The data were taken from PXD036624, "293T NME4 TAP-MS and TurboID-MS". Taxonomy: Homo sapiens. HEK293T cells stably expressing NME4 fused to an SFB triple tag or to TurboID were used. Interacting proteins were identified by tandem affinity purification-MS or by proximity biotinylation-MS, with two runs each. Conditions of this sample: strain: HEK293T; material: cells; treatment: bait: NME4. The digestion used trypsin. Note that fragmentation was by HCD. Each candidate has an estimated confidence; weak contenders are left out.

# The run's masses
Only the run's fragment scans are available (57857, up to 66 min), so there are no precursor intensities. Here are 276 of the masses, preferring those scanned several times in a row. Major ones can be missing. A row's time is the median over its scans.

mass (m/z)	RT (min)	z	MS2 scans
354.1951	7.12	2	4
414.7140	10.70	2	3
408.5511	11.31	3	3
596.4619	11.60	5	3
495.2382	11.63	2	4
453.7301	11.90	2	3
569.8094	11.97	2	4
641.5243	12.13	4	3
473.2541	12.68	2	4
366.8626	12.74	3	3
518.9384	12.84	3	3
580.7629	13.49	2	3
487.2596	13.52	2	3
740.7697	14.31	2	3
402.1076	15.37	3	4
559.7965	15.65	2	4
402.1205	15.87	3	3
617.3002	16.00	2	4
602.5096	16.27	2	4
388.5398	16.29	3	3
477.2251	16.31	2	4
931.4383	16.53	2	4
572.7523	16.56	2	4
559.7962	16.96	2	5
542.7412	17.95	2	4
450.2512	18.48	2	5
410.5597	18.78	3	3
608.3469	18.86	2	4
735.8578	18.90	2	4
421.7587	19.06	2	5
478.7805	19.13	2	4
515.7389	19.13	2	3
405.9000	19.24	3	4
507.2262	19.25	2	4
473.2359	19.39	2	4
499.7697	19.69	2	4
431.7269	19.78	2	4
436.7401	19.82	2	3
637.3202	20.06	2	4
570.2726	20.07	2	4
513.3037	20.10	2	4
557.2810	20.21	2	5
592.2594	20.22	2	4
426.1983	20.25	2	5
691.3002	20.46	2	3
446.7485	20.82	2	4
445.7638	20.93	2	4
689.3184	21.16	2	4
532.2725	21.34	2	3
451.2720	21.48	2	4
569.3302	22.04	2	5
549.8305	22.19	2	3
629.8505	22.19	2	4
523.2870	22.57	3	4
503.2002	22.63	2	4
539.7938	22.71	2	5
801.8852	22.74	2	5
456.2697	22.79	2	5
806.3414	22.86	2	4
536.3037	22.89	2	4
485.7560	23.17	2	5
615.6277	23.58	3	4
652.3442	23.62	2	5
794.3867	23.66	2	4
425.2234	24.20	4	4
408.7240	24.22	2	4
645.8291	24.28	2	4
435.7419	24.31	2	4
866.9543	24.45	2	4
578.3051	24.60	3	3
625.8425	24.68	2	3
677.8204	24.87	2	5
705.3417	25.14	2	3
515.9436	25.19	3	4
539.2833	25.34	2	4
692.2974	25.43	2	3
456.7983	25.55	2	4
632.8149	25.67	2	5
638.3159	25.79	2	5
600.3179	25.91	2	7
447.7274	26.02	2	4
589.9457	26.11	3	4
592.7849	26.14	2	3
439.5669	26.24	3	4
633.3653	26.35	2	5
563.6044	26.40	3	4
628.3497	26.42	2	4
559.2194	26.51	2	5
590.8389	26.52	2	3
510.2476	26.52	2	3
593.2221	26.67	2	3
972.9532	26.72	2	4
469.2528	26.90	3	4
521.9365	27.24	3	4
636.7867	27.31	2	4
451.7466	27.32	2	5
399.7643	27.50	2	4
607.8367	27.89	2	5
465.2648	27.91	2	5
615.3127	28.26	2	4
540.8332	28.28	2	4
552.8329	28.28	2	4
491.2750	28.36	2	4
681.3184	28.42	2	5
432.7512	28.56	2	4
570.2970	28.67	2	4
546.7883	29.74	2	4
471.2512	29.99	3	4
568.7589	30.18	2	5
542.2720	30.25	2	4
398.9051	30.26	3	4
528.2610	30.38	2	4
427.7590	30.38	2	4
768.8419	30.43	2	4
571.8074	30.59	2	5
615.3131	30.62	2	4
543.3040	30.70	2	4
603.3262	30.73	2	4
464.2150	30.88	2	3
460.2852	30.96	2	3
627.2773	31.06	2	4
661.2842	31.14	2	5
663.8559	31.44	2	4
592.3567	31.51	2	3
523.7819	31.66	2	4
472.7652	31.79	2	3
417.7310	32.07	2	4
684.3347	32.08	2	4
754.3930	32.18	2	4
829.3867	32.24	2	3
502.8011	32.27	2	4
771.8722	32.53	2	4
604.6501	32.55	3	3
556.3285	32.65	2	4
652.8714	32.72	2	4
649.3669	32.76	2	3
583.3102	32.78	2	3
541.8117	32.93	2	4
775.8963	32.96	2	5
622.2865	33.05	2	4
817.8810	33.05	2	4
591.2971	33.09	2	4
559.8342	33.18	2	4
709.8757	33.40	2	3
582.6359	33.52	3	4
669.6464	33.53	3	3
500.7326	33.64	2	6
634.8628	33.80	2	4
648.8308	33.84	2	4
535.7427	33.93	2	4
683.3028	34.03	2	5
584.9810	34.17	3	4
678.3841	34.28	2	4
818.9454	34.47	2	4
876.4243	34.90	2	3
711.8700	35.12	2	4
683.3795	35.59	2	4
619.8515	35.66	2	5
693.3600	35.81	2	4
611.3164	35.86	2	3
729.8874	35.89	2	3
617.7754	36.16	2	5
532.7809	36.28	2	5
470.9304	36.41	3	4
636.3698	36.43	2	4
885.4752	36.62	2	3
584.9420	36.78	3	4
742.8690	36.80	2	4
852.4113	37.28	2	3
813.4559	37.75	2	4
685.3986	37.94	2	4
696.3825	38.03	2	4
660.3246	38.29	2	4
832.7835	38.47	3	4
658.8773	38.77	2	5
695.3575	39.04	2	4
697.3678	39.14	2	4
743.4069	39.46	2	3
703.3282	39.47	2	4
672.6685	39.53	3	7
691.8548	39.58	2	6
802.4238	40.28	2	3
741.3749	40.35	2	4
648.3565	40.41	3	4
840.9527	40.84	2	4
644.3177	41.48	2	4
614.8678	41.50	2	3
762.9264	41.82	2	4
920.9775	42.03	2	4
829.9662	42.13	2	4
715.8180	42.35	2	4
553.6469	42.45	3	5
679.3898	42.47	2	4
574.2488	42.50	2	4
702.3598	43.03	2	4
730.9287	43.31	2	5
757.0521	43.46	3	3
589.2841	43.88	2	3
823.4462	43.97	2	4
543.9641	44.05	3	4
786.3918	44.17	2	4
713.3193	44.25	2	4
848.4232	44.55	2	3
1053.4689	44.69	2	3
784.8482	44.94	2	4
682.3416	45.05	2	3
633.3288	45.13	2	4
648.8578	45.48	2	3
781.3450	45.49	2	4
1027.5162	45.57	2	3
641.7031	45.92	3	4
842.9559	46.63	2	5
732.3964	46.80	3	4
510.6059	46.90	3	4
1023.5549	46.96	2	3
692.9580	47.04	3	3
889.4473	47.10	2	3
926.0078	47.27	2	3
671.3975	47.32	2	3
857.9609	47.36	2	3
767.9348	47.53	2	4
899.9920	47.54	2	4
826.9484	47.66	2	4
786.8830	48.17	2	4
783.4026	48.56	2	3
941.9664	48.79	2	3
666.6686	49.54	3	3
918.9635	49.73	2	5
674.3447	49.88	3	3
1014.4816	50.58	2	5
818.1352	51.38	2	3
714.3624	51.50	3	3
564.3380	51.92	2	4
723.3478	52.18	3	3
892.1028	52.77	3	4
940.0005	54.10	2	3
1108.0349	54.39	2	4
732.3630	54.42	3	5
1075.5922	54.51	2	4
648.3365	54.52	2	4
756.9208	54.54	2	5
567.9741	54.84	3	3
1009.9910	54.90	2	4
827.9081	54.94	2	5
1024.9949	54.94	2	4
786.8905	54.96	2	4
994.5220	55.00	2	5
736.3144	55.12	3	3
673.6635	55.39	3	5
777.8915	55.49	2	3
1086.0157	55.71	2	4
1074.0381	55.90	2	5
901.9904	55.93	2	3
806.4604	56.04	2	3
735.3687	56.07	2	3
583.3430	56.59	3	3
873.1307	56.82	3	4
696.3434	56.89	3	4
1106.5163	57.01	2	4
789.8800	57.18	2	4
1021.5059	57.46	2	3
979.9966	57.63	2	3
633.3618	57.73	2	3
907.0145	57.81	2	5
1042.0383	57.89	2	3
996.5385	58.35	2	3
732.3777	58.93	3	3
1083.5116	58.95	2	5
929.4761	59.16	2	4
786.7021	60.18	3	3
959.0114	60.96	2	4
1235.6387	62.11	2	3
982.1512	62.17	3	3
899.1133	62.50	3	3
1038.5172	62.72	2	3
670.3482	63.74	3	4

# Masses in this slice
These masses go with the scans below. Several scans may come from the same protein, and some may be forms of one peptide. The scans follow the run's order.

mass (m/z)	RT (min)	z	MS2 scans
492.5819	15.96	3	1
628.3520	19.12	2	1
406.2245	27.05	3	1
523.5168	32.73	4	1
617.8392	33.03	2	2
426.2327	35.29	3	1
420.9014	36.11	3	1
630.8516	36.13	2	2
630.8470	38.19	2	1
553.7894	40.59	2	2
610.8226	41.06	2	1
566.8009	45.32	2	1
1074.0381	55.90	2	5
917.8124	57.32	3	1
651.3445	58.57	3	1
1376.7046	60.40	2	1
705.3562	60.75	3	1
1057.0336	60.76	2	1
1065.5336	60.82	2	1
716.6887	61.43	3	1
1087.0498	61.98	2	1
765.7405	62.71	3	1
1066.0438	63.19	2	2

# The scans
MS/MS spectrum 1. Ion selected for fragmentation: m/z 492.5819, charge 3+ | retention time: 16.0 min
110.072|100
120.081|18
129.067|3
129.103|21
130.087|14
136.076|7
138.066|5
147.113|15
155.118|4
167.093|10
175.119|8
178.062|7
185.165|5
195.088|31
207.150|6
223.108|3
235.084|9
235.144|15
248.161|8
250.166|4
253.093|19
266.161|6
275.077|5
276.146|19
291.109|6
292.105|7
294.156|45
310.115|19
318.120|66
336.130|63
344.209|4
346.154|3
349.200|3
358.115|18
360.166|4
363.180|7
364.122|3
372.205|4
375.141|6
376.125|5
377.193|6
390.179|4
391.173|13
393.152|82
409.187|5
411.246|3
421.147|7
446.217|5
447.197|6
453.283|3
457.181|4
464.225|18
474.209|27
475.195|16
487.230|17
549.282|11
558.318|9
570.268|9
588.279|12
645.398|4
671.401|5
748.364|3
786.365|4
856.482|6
Suggested sequence: THSTTSQAISVGMR
Probability: 0.60
Other possibilities: none found
Peak identities:
175.119  y1
363.180  y3
549.282  y5
464.225  b9++
346.154  y3-NH3
409.187  b4-H2O
110.072  immonium H

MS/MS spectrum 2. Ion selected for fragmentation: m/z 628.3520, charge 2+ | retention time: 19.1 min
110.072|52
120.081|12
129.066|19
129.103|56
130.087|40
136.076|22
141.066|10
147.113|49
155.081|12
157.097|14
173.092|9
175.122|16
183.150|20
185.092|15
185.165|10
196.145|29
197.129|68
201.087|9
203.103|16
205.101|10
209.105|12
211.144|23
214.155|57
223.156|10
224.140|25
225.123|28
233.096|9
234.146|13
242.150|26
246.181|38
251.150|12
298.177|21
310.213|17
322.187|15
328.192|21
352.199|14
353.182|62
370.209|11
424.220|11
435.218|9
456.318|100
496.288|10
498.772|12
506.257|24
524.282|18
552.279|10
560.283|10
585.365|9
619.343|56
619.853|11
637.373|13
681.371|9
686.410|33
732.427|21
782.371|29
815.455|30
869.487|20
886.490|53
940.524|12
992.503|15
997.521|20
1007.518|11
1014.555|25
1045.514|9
Suggested sequence: TTLAHIIASNSK
Probability: 0.99
Other possibilities: none found
Peak identities:
147.113  y1
234.146  y2
435.218  y4
506.257  y5
619.343  y6
732.427  y7
869.487  y8
940.524  y9
203.103  b2
524.282  b5
637.373  b6
129.103  y1-H2O
130.087  y1-NH3
185.092  b2-H2O
298.177  b3-H2O
496.288  a5
322.187  internal-LAH
110.072  immonium H
Another precursor seems to contribute: QLQAETEPIVK/2 at m/z 628.35, with b2 242.150, y2 246.181, b3 370.209, y4 456.318, y5 585.365, y6 686.410, y7 815.455, y8 886.490, y9 1014.555

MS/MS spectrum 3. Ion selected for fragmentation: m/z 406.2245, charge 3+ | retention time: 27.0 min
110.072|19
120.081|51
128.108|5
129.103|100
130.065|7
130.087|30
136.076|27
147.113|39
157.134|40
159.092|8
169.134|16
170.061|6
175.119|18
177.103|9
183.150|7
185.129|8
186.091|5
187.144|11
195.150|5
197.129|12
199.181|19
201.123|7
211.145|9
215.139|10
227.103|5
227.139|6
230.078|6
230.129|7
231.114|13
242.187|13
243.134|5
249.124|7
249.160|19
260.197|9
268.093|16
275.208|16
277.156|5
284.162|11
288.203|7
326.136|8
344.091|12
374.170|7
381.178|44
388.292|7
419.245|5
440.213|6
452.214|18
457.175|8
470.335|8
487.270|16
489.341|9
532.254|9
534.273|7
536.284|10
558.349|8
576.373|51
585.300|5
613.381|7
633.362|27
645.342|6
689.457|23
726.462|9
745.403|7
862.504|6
Suggested sequence: ALD[Dehydrated]DMISTLKK
Probability: 0.45
Other possibilities: ALDD[Dehydrated]MISTLKK, probability 0.45
Localization is not certain.
Peak identities (top candidate):
147.113  y1
275.208  y2
388.292  y3
489.341  y4
576.373  y5
689.457  y6
185.129  b2
129.103  y1-H2O
130.087  y1-NH3
157.134  a2
326.136  internal-LD[Dehydrated]D
344.091  internal-D[Dehydrated]DM
457.175  internal-LD[Dehydrated]DM

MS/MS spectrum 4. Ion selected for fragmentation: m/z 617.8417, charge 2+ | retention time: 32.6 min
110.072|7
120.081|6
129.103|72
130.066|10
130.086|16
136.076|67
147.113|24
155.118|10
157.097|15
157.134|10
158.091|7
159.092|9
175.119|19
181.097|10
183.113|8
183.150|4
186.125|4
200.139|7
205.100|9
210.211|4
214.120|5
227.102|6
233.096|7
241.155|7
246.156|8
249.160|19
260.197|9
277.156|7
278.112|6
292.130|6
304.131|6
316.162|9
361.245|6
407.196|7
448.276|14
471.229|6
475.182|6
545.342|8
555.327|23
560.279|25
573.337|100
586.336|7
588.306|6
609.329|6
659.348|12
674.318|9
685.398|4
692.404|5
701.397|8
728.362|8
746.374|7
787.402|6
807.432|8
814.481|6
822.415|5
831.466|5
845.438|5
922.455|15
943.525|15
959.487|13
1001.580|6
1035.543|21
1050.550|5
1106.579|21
Suggested sequence: KALDDMISTLK
Probability: 0.99
Other possibilities: none found
Peak identities:
147.113  y1
260.197  y2
361.245  y3
448.276  y4
692.404  y6
807.432  y7
922.455  y8
1035.543  y9
1106.579  y10
200.139  b2
674.318  b6
787.402  b7
129.103  y1-H2O
130.086  y1-NH3
183.113  b2-NH3
609.329  precursor-NH3++

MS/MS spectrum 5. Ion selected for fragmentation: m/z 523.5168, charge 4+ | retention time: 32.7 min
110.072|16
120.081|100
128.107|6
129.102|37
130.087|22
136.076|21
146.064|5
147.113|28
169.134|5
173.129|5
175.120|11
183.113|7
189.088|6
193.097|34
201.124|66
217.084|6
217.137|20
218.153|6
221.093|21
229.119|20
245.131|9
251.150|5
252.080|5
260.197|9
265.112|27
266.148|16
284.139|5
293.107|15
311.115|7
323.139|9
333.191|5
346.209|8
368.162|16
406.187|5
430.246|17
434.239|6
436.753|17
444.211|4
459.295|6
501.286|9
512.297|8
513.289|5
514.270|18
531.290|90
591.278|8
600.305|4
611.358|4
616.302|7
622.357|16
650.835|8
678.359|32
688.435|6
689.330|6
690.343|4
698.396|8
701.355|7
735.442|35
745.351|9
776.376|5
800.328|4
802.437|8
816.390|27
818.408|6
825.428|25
Suggested sequence: FKEGEVTTMNHEDLSLLK
Probability: 0.90
Other possibilities: none found
Peak identities:
147.113  y1
260.197  y2
688.435  y6
600.305  y10++
650.835  y11++
701.355  y12++
591.278  b5
690.343  b6
129.102  y1-H2O
130.087  y1-NH3
444.211  internal-KEGE
110.072  immonium H
120.081  immonium F
Another precursor seems to contribute: GYFFPTSAR/2 at m/z 523.26, with y1 175.120, b2 221.093, y3 333.191, b3 368.162, y4 434.239, y5 531.290, y6 678.359, y7 825.428

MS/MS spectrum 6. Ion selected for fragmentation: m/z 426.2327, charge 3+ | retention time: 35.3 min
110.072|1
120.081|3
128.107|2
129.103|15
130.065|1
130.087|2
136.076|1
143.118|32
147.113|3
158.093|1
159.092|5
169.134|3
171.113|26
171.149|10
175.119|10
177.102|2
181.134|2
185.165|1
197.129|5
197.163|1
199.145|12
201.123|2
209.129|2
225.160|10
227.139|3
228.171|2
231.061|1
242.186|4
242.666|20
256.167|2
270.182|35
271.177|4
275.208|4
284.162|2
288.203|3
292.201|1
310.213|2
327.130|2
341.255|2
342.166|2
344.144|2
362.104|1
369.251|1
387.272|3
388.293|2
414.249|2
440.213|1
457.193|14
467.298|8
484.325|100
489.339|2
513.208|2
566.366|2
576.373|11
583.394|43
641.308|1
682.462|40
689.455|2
Suggested sequence: [Acetyl]-ALDDMISTLKK
Probability: 0.40
Other possibilities: none found
Peak identities:
147.113  y1
275.208  y2
388.293  y3
489.339  y4
576.373  y5
689.455  y6
227.139  b2
342.166  b3
457.193  b4
129.103  y1-H2O
130.087  y1-NH3
209.129  b2-H2O
199.145  a2

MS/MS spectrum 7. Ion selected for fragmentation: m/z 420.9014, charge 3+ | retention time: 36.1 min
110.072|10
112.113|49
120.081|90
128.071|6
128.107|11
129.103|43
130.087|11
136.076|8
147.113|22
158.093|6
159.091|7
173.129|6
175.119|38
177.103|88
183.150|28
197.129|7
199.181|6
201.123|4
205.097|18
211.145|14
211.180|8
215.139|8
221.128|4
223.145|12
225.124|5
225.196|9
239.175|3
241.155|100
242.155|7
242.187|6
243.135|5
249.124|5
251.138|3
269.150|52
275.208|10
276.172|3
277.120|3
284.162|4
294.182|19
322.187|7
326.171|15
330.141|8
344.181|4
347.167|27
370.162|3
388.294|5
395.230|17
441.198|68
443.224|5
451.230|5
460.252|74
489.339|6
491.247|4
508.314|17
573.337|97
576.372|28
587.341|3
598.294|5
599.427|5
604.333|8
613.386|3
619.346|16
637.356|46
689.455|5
Suggested sequence: [Delta:H(2)C(2)]-ALDDMISTLKK
Probability: 0.90
Other possibilities: none found
Peak identities:
147.113  y1
275.208  y2
388.294  y3
489.339  y4
576.372  y5
689.455  y6
211.145  b2
326.171  b3
441.198  b4
129.103  y1-H2O
130.087  y1-NH3
183.150  a2

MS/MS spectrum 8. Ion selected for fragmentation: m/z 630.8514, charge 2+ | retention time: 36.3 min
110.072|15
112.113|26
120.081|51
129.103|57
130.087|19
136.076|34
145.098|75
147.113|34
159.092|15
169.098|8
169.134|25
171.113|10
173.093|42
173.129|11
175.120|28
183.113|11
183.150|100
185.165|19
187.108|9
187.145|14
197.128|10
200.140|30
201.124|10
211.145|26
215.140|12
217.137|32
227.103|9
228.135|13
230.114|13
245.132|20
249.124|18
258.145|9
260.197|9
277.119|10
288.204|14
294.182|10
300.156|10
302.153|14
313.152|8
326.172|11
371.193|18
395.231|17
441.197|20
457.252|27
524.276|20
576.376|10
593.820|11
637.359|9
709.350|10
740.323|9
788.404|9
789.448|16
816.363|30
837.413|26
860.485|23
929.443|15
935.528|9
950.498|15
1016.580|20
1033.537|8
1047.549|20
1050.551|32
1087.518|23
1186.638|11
The same neutral mass as scan 7, in a different charge state and at about the same time. Recurring here: that scan's b2, b3, b4, y1 and y5.
Suggested sequence: [Delta:H(2)C(2)]-ALDDMISTLKK
Probability: 0.80
Other possibilities: none found
Peak identities:
147.113  y1
576.376  y5
935.528  y8
1050.551  y9
211.145  b2
326.172  b3
441.197  b4
129.103  y1-H2O
130.087  y1-NH3
1033.537  y9-NH3
183.150  a2

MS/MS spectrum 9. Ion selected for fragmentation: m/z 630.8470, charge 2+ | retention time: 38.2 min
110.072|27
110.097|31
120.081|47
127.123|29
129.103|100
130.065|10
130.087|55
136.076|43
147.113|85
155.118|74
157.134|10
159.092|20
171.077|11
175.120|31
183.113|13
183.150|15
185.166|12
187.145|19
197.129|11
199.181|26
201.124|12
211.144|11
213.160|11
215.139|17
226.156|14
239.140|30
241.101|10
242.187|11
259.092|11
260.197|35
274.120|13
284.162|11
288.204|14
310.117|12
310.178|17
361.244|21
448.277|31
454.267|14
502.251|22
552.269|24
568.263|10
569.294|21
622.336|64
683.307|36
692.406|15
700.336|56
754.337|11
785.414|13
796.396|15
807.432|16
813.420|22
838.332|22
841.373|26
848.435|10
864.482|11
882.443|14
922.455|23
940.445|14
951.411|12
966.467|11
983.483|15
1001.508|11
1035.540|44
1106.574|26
Compared with scan 4, this peptide measures about 26.01 Da heavier. Recurring here: scan 4's y2, y3, y4, y6, y7, y8, y9 and y10. Shifted by that mass: that scan's b2 to 226.156, b6 to 700.336, b7 to 813.420.
Suggested sequence: [Delta:H(2)C(2)]-KALDDMISTLK
Probability: 0.90
Other possibilities: none found
Peak identities:
147.113  y1
260.197  y2
361.244  y3
448.277  y4
692.406  y6
807.432  y7
922.455  y8
1035.540  y9
1106.574  y10
155.118  b1
226.156  b2
454.267  b4
569.294  b5
700.336  b6
813.420  b7
1001.508  b9
129.103  y1-H2O
130.087  y1-NH3
242.187  y2-H2O
552.269  b5-NH3
683.307  b6-NH3
796.396  b7-NH3
882.443  b8-H2O
983.483  b9-H2O
127.123  a1
622.336  precursor-NH3++
183.113  internal-IS-H2O
187.145  internal-TL-CO
197.129  internal-TL-H2O
201.124  internal-IS
215.139  internal-TL

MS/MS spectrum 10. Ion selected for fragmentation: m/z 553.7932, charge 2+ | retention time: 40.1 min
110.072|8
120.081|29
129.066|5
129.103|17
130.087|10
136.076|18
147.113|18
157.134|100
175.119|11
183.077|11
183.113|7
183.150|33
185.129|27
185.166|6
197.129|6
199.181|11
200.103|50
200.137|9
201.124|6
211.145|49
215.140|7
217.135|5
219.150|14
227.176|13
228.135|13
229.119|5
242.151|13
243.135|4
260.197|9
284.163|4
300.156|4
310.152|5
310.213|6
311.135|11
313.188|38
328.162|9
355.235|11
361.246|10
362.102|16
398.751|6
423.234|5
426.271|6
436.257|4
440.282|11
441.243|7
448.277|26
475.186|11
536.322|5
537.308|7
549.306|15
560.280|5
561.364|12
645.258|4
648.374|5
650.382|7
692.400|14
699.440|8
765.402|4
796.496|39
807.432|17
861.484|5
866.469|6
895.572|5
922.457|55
Relative to scan 4, the neutral mass is about 128.10 Da lighter. Shared peaks include that scan's y1, y2, y3, y4, y6, y7 and y8.
Suggested sequence: ALDDMISTLK
Probability: 0.99
Other possibilities: none found
Peak identities:
147.113  y1
260.197  y2
361.246  y3
448.277  y4
561.364  y5
692.400  y6
807.432  y7
922.457  y8
185.129  b2
300.156  b3
129.103  y1-H2O
130.087  y1-NH3
157.134  a2
362.102  internal-DDM
475.186  internal-LDDM

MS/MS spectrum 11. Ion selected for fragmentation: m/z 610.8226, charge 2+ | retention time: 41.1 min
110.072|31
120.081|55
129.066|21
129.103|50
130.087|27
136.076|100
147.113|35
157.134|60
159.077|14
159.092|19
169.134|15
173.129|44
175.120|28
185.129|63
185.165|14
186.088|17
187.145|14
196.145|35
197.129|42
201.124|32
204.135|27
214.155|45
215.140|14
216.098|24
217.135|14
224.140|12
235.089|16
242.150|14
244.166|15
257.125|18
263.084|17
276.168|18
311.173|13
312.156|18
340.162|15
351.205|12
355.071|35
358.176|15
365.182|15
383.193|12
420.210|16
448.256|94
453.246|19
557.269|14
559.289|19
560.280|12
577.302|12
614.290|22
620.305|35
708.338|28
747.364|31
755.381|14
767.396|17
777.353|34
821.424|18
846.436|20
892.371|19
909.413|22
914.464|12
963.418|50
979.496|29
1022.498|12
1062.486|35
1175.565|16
Suggested sequence: QISALMEPFGK
Probability: 0.99
Other possibilities: none found
Peak identities:
147.113  y1
204.135  y2
351.205  y3
448.256  y4
577.302  y5
708.338  y6
821.424  y7
979.496  y9
242.150  b2
129.103  y1-H2O
130.087  y1-NH3
559.289  y5-H2O
224.140  b2-H2O
311.173  b3-H2O
312.156  b3-NH3
383.193  b4-NH3
755.381  b7-H2O
214.155  a2
120.081  immonium F

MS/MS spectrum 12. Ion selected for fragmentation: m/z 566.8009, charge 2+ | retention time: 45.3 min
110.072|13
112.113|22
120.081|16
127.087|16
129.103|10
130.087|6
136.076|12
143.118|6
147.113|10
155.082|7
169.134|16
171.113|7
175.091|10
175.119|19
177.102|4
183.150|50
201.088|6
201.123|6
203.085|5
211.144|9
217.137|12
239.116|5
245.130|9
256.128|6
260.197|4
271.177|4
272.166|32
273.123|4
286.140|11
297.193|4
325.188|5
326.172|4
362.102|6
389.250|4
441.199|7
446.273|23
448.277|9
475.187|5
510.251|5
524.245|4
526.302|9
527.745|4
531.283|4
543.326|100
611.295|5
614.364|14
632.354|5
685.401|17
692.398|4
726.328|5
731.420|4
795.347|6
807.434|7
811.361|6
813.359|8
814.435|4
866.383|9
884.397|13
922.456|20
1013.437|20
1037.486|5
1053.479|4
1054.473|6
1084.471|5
Compared with scan 10, this peptide measures about 26.02 Da heavier. Recurring here: that scan's y1, y2, y4, y6, y7 and y8. Shifted by that mass: that scan's b2 to 211.144, b3 to 326.172.
Suggested sequence: [Delta:H(2)C(2)]-ALDDMISTLK
Probability: 0.70
Other possibilities: none found
Peak identities:
147.113  y1
260.197  y2
448.277  y4
692.398  y6
807.434  y7
922.456  y8
211.144  b2
326.172  b3
441.199  b4
129.103  y1-H2O
130.087  y1-NH3
183.150  a2

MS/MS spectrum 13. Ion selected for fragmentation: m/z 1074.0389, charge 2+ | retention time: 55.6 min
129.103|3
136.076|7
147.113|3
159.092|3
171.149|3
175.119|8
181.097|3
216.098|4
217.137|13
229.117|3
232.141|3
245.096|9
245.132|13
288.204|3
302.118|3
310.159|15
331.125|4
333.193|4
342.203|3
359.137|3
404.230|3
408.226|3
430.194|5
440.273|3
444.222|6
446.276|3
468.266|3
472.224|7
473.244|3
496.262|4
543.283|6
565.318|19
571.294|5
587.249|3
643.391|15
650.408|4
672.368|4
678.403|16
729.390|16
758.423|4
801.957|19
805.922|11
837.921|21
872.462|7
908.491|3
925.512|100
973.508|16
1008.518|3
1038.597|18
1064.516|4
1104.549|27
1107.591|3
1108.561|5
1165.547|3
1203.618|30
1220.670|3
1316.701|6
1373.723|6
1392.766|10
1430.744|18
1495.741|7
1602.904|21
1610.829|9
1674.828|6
Suggested sequence: MLLDPM[Oxidation]GGIVMTNDGNAILR
Probability: 0.99
Other possibilities: none found
Peak identities:
175.119  y1
288.204  y2
643.391  y6
758.423  y7
872.462  y8
973.508  y9
1104.549  y10
1203.618  y11
1316.701  y12
1373.723  y13
1430.744  y14
1674.828  y16
837.921  y16++
1008.518  y19++
245.132  b2
473.244  b4
1610.829  y16-CH4SO
805.922  y16-CH4SO++
217.137  a2
302.118  internal-PM[Oxidation]G
331.125  internal-TND
342.203  internal-LLD
359.137  internal-PM[Oxidation]GG
472.224  internal-PM[Oxidation]GGI
571.294  internal-PM[Oxidation]GGIV

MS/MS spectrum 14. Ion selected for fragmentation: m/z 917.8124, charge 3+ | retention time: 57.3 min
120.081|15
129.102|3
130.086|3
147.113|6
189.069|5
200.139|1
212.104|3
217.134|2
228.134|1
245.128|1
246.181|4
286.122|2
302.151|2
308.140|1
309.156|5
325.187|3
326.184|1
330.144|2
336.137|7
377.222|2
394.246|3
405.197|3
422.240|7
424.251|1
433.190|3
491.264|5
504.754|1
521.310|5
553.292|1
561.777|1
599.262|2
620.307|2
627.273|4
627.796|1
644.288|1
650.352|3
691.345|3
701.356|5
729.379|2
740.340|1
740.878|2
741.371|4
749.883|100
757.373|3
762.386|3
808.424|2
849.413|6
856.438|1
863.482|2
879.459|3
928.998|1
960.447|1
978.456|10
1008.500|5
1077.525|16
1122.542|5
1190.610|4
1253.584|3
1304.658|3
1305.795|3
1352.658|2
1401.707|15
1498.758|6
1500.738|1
Suggested sequence: KISIPVDISDSDMM[Oxidation]LNIINSSITTK
Probability: 0.55
Other possibilities: none found
Peak identities:
147.113  y1
863.482  y8
377.222  b7++
1401.707  b13
701.356  b13++
129.102  y1-H2O
130.086  y1-NH3
Another precursor seems to contribute: MGFPPNIVESAAENMVK/2 at m/z 917.45, with b2 189.069, y2 246.181, b3 336.137, b4 433.190, y4 491.264, y5 620.307, b6 644.288, y6 691.345, b7 757.373, y7 762.386, y8 849.413, b8 856.438, y9 978.456, y10 1077.525, y11 1190.610, y12 1304.658, y14 1498.758

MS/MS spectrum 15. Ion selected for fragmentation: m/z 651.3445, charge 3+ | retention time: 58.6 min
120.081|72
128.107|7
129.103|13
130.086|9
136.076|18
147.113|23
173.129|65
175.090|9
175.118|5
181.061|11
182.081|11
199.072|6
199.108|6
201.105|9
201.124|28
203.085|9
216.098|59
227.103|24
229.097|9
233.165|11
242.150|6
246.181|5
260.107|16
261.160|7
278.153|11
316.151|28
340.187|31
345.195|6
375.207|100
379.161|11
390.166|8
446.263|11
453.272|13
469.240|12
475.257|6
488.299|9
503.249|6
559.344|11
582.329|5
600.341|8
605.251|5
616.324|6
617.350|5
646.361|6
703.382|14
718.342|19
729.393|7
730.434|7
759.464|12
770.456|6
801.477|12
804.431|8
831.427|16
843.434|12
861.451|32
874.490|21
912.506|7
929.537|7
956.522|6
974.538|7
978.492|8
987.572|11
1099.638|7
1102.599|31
Suggested sequence: SQYPEIIFLGTGSAIPMK
Probability: 0.99
Other possibilities: none found
Peak identities:
147.113  y1
278.153  y2
375.207  y3
646.361  y6
703.382  y7
804.431  y8
861.451  y9
974.538  y10
216.098  b2
379.161  b3
718.342  b6
831.427  b7
978.492  b8
129.103  y1-H2O
130.086  y1-NH3
843.434  y9-H2O
956.522  y10-H2O
199.072  b2-NH3
199.108  internal-PE-CO
227.103  internal-PE
233.165  internal-IF-CO
261.160  internal-IF
340.187  internal-PEI
390.166  internal-YPE
453.272  internal-PEII
503.249  internal-YPEI
600.341  internal-PEIIF
120.081  immonium F
136.076  immonium Y
Another precursor seems to contribute: SLDLDSIIAEVK/2 at m/z 651.86, with b2 201.124, y2 246.181, b3 316.151, y4 446.263, y5 559.344, y7 759.464, y8 874.490, y9 987.572, y10 1102.599

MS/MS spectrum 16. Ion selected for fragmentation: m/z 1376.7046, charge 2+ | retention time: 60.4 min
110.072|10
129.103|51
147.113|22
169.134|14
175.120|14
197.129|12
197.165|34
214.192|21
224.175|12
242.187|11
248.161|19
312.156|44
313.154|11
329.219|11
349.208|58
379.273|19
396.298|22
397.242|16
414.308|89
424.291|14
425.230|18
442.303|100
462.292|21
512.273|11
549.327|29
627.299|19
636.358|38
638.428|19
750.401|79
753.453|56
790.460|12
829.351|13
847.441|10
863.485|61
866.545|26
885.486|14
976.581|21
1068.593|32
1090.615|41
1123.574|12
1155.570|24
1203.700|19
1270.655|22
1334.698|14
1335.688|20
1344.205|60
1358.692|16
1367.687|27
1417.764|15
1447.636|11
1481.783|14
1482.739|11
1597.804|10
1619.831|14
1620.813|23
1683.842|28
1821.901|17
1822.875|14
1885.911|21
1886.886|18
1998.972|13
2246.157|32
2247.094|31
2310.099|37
Suggested sequence: KISIPVDISDSDM[Oxidation]MLNIINSSITTK as its M+1 isotope
Probability: 0.45
Other possibilities: KISIPVDISDSDMM[Oxidation]LNIINSSITTK as its M+1 isotope, probability 0.45
Localization is not certain.
Peak identities (top candidate):
147.113  y1
248.161  y2
349.208  y3
462.292  y4
549.327  y5
636.358  y6
750.401  y7
863.485  y8
976.581  y9
1090.615  y10
1203.700  y11
1481.783  y13
1683.842  y15
1885.911  y17
1998.972  y18
2310.099  y21
1155.570  y21++
242.187  b2
329.219  b3
442.303  b4
638.428  b6
753.453  b7
866.545  b8
1068.593  b10
1270.655  b12
129.103  y1-H2O
1619.831  y15-CH4SO
1821.901  y17-CH4SO
1123.574  y21-CH4SO++
224.175  b2-H2O
424.291  b4-H2O
214.192  a2
414.308  a4
1367.687  precursor-NH3++
169.134  internal-PV-CO
197.129  internal-PV
312.156  internal-PVD
512.273  internal-PVDIS
627.299  internal-PVDISD

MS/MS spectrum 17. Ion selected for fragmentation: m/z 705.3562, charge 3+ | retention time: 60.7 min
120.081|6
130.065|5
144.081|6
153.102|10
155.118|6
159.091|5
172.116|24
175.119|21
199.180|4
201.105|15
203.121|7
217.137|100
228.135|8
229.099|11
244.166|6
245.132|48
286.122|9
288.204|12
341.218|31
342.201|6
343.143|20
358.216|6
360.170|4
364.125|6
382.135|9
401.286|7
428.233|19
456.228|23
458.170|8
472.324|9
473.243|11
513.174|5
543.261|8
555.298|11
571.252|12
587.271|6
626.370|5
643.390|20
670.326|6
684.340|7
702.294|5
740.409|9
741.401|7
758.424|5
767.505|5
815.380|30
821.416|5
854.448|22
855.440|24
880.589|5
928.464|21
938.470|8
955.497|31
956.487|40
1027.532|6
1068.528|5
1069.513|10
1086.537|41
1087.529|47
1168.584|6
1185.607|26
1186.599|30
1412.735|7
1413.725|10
Relative to scan 13, the neutral mass is about 33.02 Da lighter. The peaks in common include that scan's b2, b4, y1, y2, y6 and y7. Shifted by that mass, divided by the ion's charge: scan 13's y16++ to 821.416.
Suggested sequence: MLLDPMGGIVMTN[Ammonia-loss]DGNAILR
Probability: 0.75
Other possibilities: none found
Peak identities:
175.119  y1
288.204  y2
401.286  y3
472.324  y4
643.390  y6
758.424  y7
855.440  y8
956.487  y9
1087.529  y10
1186.599  y11
1413.725  y14
821.416  y16++
245.132  b2
358.216  b3
473.243  b4
815.380  b8
928.464  b9
1027.532  b10
626.370  y6-NH3
740.409  y7-H2O
938.470  y9-H2O
1069.513  y10-H2O
1168.584  y11-H2O
217.137  a2
201.105  internal-PM-CO
228.135  internal-GGI
229.099  internal-PM
286.122  internal-PMG
342.201  internal-LLD
343.143  internal-PMGG
456.228  internal-PMGGI
555.298  internal-PMGGIV

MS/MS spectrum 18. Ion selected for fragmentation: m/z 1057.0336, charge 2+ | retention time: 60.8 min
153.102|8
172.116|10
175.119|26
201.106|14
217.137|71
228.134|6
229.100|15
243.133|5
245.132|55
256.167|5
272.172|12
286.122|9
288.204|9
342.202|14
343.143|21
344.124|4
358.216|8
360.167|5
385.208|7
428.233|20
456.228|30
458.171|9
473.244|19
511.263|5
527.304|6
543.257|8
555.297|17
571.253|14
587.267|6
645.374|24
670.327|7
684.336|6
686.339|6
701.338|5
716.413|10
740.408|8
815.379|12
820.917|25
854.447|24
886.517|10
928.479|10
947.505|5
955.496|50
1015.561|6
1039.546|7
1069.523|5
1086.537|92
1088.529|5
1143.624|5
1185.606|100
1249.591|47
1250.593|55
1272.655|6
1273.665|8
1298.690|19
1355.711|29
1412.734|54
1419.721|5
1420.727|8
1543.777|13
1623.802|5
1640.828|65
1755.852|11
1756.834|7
Against scan 13, the neutral mass is about 34.01 Da lighter. Recurring here: scan 13's b2, b4, y1 and y2. Moved by the same mass, divided by the ion's charge: scan 13's y16 to 1640.828, y16++ to 820.917.
Suggested sequence: MLLDPMGGIVMTND[Dehydrated]GNAILR
Probability: 0.80
Other possibilities: none found
Peak identities:
175.119  y1
288.204  y2
740.408  y7
854.447  y8
955.496  y9
1086.537  y10
1185.606  y11
1298.690  y12
1355.711  y13
1412.734  y14
1543.777  y15
1640.828  y16
820.917  y16++
1755.852  y17
245.132  b2
358.216  b3
473.244  b4
701.338  b6
815.379  b8
1623.802  y16-NH3
217.137  a2
201.106  internal-PM-CO
228.134  internal-GGI
229.100  internal-PM
286.122  internal-PMG
342.202  internal-LLD
343.143  internal-PMGG
456.228  internal-PMGGI
555.297  internal-PMGGIV

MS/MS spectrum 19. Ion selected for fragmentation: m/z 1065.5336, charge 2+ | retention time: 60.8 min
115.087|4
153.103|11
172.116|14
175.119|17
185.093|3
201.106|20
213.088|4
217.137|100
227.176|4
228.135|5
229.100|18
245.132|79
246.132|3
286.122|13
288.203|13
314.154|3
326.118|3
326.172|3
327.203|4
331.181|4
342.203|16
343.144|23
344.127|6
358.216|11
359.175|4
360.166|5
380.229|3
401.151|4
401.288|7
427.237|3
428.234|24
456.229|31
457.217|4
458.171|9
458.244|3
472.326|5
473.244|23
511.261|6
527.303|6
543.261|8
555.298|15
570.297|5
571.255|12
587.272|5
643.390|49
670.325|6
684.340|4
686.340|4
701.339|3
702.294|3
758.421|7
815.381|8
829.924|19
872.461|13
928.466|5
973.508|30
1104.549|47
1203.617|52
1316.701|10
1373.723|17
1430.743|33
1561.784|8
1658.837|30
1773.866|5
Suggested sequence: no peptide assigned

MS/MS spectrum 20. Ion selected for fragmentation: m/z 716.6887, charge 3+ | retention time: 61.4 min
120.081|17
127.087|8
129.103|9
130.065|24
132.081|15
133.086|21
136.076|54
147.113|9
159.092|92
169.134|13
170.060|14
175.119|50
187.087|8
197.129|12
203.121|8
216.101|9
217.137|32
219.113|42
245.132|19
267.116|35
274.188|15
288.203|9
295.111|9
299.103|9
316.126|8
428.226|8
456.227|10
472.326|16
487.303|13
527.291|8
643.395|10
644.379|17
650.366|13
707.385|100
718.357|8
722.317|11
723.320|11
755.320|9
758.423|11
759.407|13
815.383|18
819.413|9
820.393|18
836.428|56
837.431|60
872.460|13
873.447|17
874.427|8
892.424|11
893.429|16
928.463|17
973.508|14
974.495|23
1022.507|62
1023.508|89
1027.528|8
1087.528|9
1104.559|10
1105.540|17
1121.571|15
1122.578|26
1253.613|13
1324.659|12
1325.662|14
Compared with scan 13, the neutral mass is about 0.98 Da heavier. Shared peaks include scan 13's b2, y1 and y2. Shifted by that mass: scan 13's y6 to 644.379, y7 to 759.407, y8 to 873.447, y9 to 974.495.
Suggested sequence: MLLDPMGGIVM[Oxidation]TNDGN[Deamidated]AILR
Probability: 0.85
Other possibilities: MLLDPMGGIVM[Oxidation]TN[Deamidated]DGNAILR, probability 0.05
Localization is not certain.
Peak identities (top candidate):
175.119  y1
288.203  y2
472.326  y4
644.379  y6
759.407  y7
873.447  y8
974.495  y9
245.132  b2
815.383  b8
928.463  b9
1027.528  b10
428.226  y8-H2O++
1325.662  b13-CH4SO
217.137  a2

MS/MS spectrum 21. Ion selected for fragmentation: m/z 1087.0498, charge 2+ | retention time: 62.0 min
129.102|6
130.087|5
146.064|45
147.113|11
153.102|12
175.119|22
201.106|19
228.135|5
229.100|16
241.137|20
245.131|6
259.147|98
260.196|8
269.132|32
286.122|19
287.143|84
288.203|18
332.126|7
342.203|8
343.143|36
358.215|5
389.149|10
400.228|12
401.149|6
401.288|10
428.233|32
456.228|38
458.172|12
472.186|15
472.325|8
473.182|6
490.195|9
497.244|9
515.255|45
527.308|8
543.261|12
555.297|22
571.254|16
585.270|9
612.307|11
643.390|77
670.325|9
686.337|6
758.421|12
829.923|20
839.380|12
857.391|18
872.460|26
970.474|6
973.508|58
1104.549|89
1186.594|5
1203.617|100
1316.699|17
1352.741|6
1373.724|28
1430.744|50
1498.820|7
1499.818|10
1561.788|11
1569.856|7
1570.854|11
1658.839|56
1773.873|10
Suggested sequence: [Acetyl]-MLLDPMGGIVMTNDGNAILR
Probability: 0.40
Other possibilities: none found
Peak identities:
175.119  y1
288.203  y2
401.288  y3
472.325  y4
643.390  y6
758.421  y7
872.460  y8
973.508  y9
1104.549  y10
1203.617  y11
1316.699  y12
1373.724  y13
1430.744  y14
1561.788  y15
1658.839  y16
829.923  y16++
1773.873  y17
287.143  b2
400.228  b3
515.255  b4
612.307  b5
857.391  b8
970.474  b9
1186.594  y11-NH3
269.132  b2-H2O
497.244  b4-H2O
839.380  b8-H2O
146.064  a1
259.147  a2
201.106  internal-PM-CO
228.135  internal-GGI
229.100  internal-PM
286.122  internal-PMG
342.203  internal-LLD
343.143  internal-PMGG
401.149  internal-DPMG
456.228  internal-PMGGI
555.297  internal-PMGGIV

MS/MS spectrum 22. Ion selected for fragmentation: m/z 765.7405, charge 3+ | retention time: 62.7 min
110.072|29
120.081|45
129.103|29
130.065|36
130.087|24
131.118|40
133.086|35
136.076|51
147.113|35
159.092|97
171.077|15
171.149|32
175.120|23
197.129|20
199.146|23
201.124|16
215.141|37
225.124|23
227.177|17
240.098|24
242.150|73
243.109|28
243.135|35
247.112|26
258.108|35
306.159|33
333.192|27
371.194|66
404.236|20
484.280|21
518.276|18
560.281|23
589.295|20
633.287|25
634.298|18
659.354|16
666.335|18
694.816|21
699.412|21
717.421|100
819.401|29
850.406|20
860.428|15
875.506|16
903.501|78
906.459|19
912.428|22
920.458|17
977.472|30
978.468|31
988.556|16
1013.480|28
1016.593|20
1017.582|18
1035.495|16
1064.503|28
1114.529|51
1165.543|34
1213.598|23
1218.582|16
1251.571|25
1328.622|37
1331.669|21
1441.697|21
Suggested sequence: LQNKIQEIYEKEEQFN[Deamidated]IK
Probability: 0.15
Other possibilities: LQNKIQEIYEKEEQFNIK as its M+1 isotope, probability 0.15
Peak identities (top candidate):
147.113  y1
1328.622  y10
1441.697  y11
906.459  y14++
242.150  b2
484.280  b4
129.103  y1-H2O
130.087  y1-NH3
225.124  b2-NH3
120.081  immonium F
136.076  immonium Y

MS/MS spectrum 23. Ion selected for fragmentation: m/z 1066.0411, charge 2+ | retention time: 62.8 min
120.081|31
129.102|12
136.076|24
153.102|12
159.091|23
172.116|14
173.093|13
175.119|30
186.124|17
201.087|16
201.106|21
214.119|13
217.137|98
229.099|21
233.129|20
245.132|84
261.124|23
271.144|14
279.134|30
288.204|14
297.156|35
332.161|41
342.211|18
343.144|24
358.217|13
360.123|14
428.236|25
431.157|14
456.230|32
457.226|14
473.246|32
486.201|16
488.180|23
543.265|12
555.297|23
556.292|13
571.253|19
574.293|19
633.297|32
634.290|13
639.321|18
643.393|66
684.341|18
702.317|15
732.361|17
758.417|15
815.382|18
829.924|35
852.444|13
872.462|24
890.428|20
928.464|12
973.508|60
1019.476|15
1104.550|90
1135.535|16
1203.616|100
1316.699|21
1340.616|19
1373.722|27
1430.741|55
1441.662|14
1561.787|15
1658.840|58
Relative to scan 13, the neutral mass is about 16.00 Da lighter. The peaks in common include that scan's y7, y8, y9, y10, y11, y12, y13 and y14. Moved by the same mass, divided by the ion's charge: scan 13's y16 to 1658.840, y16++ to 829.924.
Suggested sequence: MLLDPMGGIVMTNDGNAILR
Probability: 0.99
Other possibilities: none found
Peak identities:
175.119  y1
288.204  y2
643.393  y6
758.417  y7
872.462  y8
973.508  y9
1104.550  y10
1203.616  y11
1316.699  y12
1373.722  y13
1430.741  y14
1561.787  y15
1658.840  y16
829.924  y16++
245.132  b2
358.217  b3
473.246  b4
815.382  b8
928.464  b9
217.137  a2
201.106  internal-PM-CO
229.099  internal-PM
343.144  internal-PMGG
456.230  internal-PMGGI
555.297  internal-PMGGIV

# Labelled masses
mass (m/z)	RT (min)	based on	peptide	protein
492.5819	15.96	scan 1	THSTTSQAISVGMR (uncertain)	ELAC2, if the peptide is right
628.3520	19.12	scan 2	TTLAHIIASNSK	WRNIP1
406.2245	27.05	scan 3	ALD[Dehydrated]DMISTLKK (site uncertain)	CCT3
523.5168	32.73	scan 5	FKEGEVTTMNHEDLSLLK	SUPV3L1
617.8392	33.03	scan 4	KALDDMISTLK	CCT3
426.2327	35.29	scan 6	[Acetyl]-ALDDMISTLKK (only a guess)	CCT3, if the peptide is right
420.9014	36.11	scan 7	[Delta:H(2)C(2)]-ALDDMISTLKK	CCT3
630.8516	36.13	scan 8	[Delta:H(2)C(2)]-ALDDMISTLKK (uncertain)	CCT3, if the peptide is right
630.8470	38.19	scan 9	[Delta:H(2)C(2)]-KALDDMISTLK	CCT3
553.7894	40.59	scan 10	ALDDMISTLK	CCT3
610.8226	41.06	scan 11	QISALMEPFGK	FASTKD3
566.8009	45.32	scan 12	[Delta:H(2)C(2)]-ALDDMISTLK (uncertain)	CCT3, if the peptide is right
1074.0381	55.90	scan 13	MLLDPM[Oxidation]GGIVMTNDGNAILR	CCT3
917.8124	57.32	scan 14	KISIPVDISDSDMM[Oxidation]LNIINSSITTK (uncertain)	CCT3, if the peptide is right
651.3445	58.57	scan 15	SQYPEIIFLGTGSAIPMK	ELAC2
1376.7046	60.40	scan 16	KISIPVDISDSDM[Oxidation]MLNIINSSITTK as its M+1 isotope (site uncertain)	CCT3
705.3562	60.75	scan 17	MLLDPMGGIVMTN[Ammonia-loss]DGNAILR (uncertain)	CCT3, if the peptide is right
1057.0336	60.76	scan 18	MLLDPMGGIVMTND[Dehydrated]GNAILR (uncertain)	CCT3, if the peptide is right
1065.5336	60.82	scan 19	no label	-
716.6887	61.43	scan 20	MLLDPMGGIVM[Oxidation]TNDGN[Deamidated]AILR (site uncertain)	CCT3
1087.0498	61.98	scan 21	[Acetyl]-MLLDPMGGIVMTNDGNAILR (only a guess)	CCT3, if the peptide is right
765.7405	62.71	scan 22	LQNKIQEIYEKEEQFN[Deamidated]IK (only a guess)	CENPE, if the peptide is right
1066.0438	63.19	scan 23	MLLDPMGGIVMTNDGNAILR	CCT3

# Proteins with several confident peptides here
- Scans 3, 4, 7, 9, 10, 13, 16, 20 and 23: 5 peptides of T-complex protein 1 subunit gamma (CCT3, P49368). These scans cover residues 49-68 and 128-163 of its 545 residues. Scans 6, 8, 12, 14, 17, 18 and 21 may belong here too.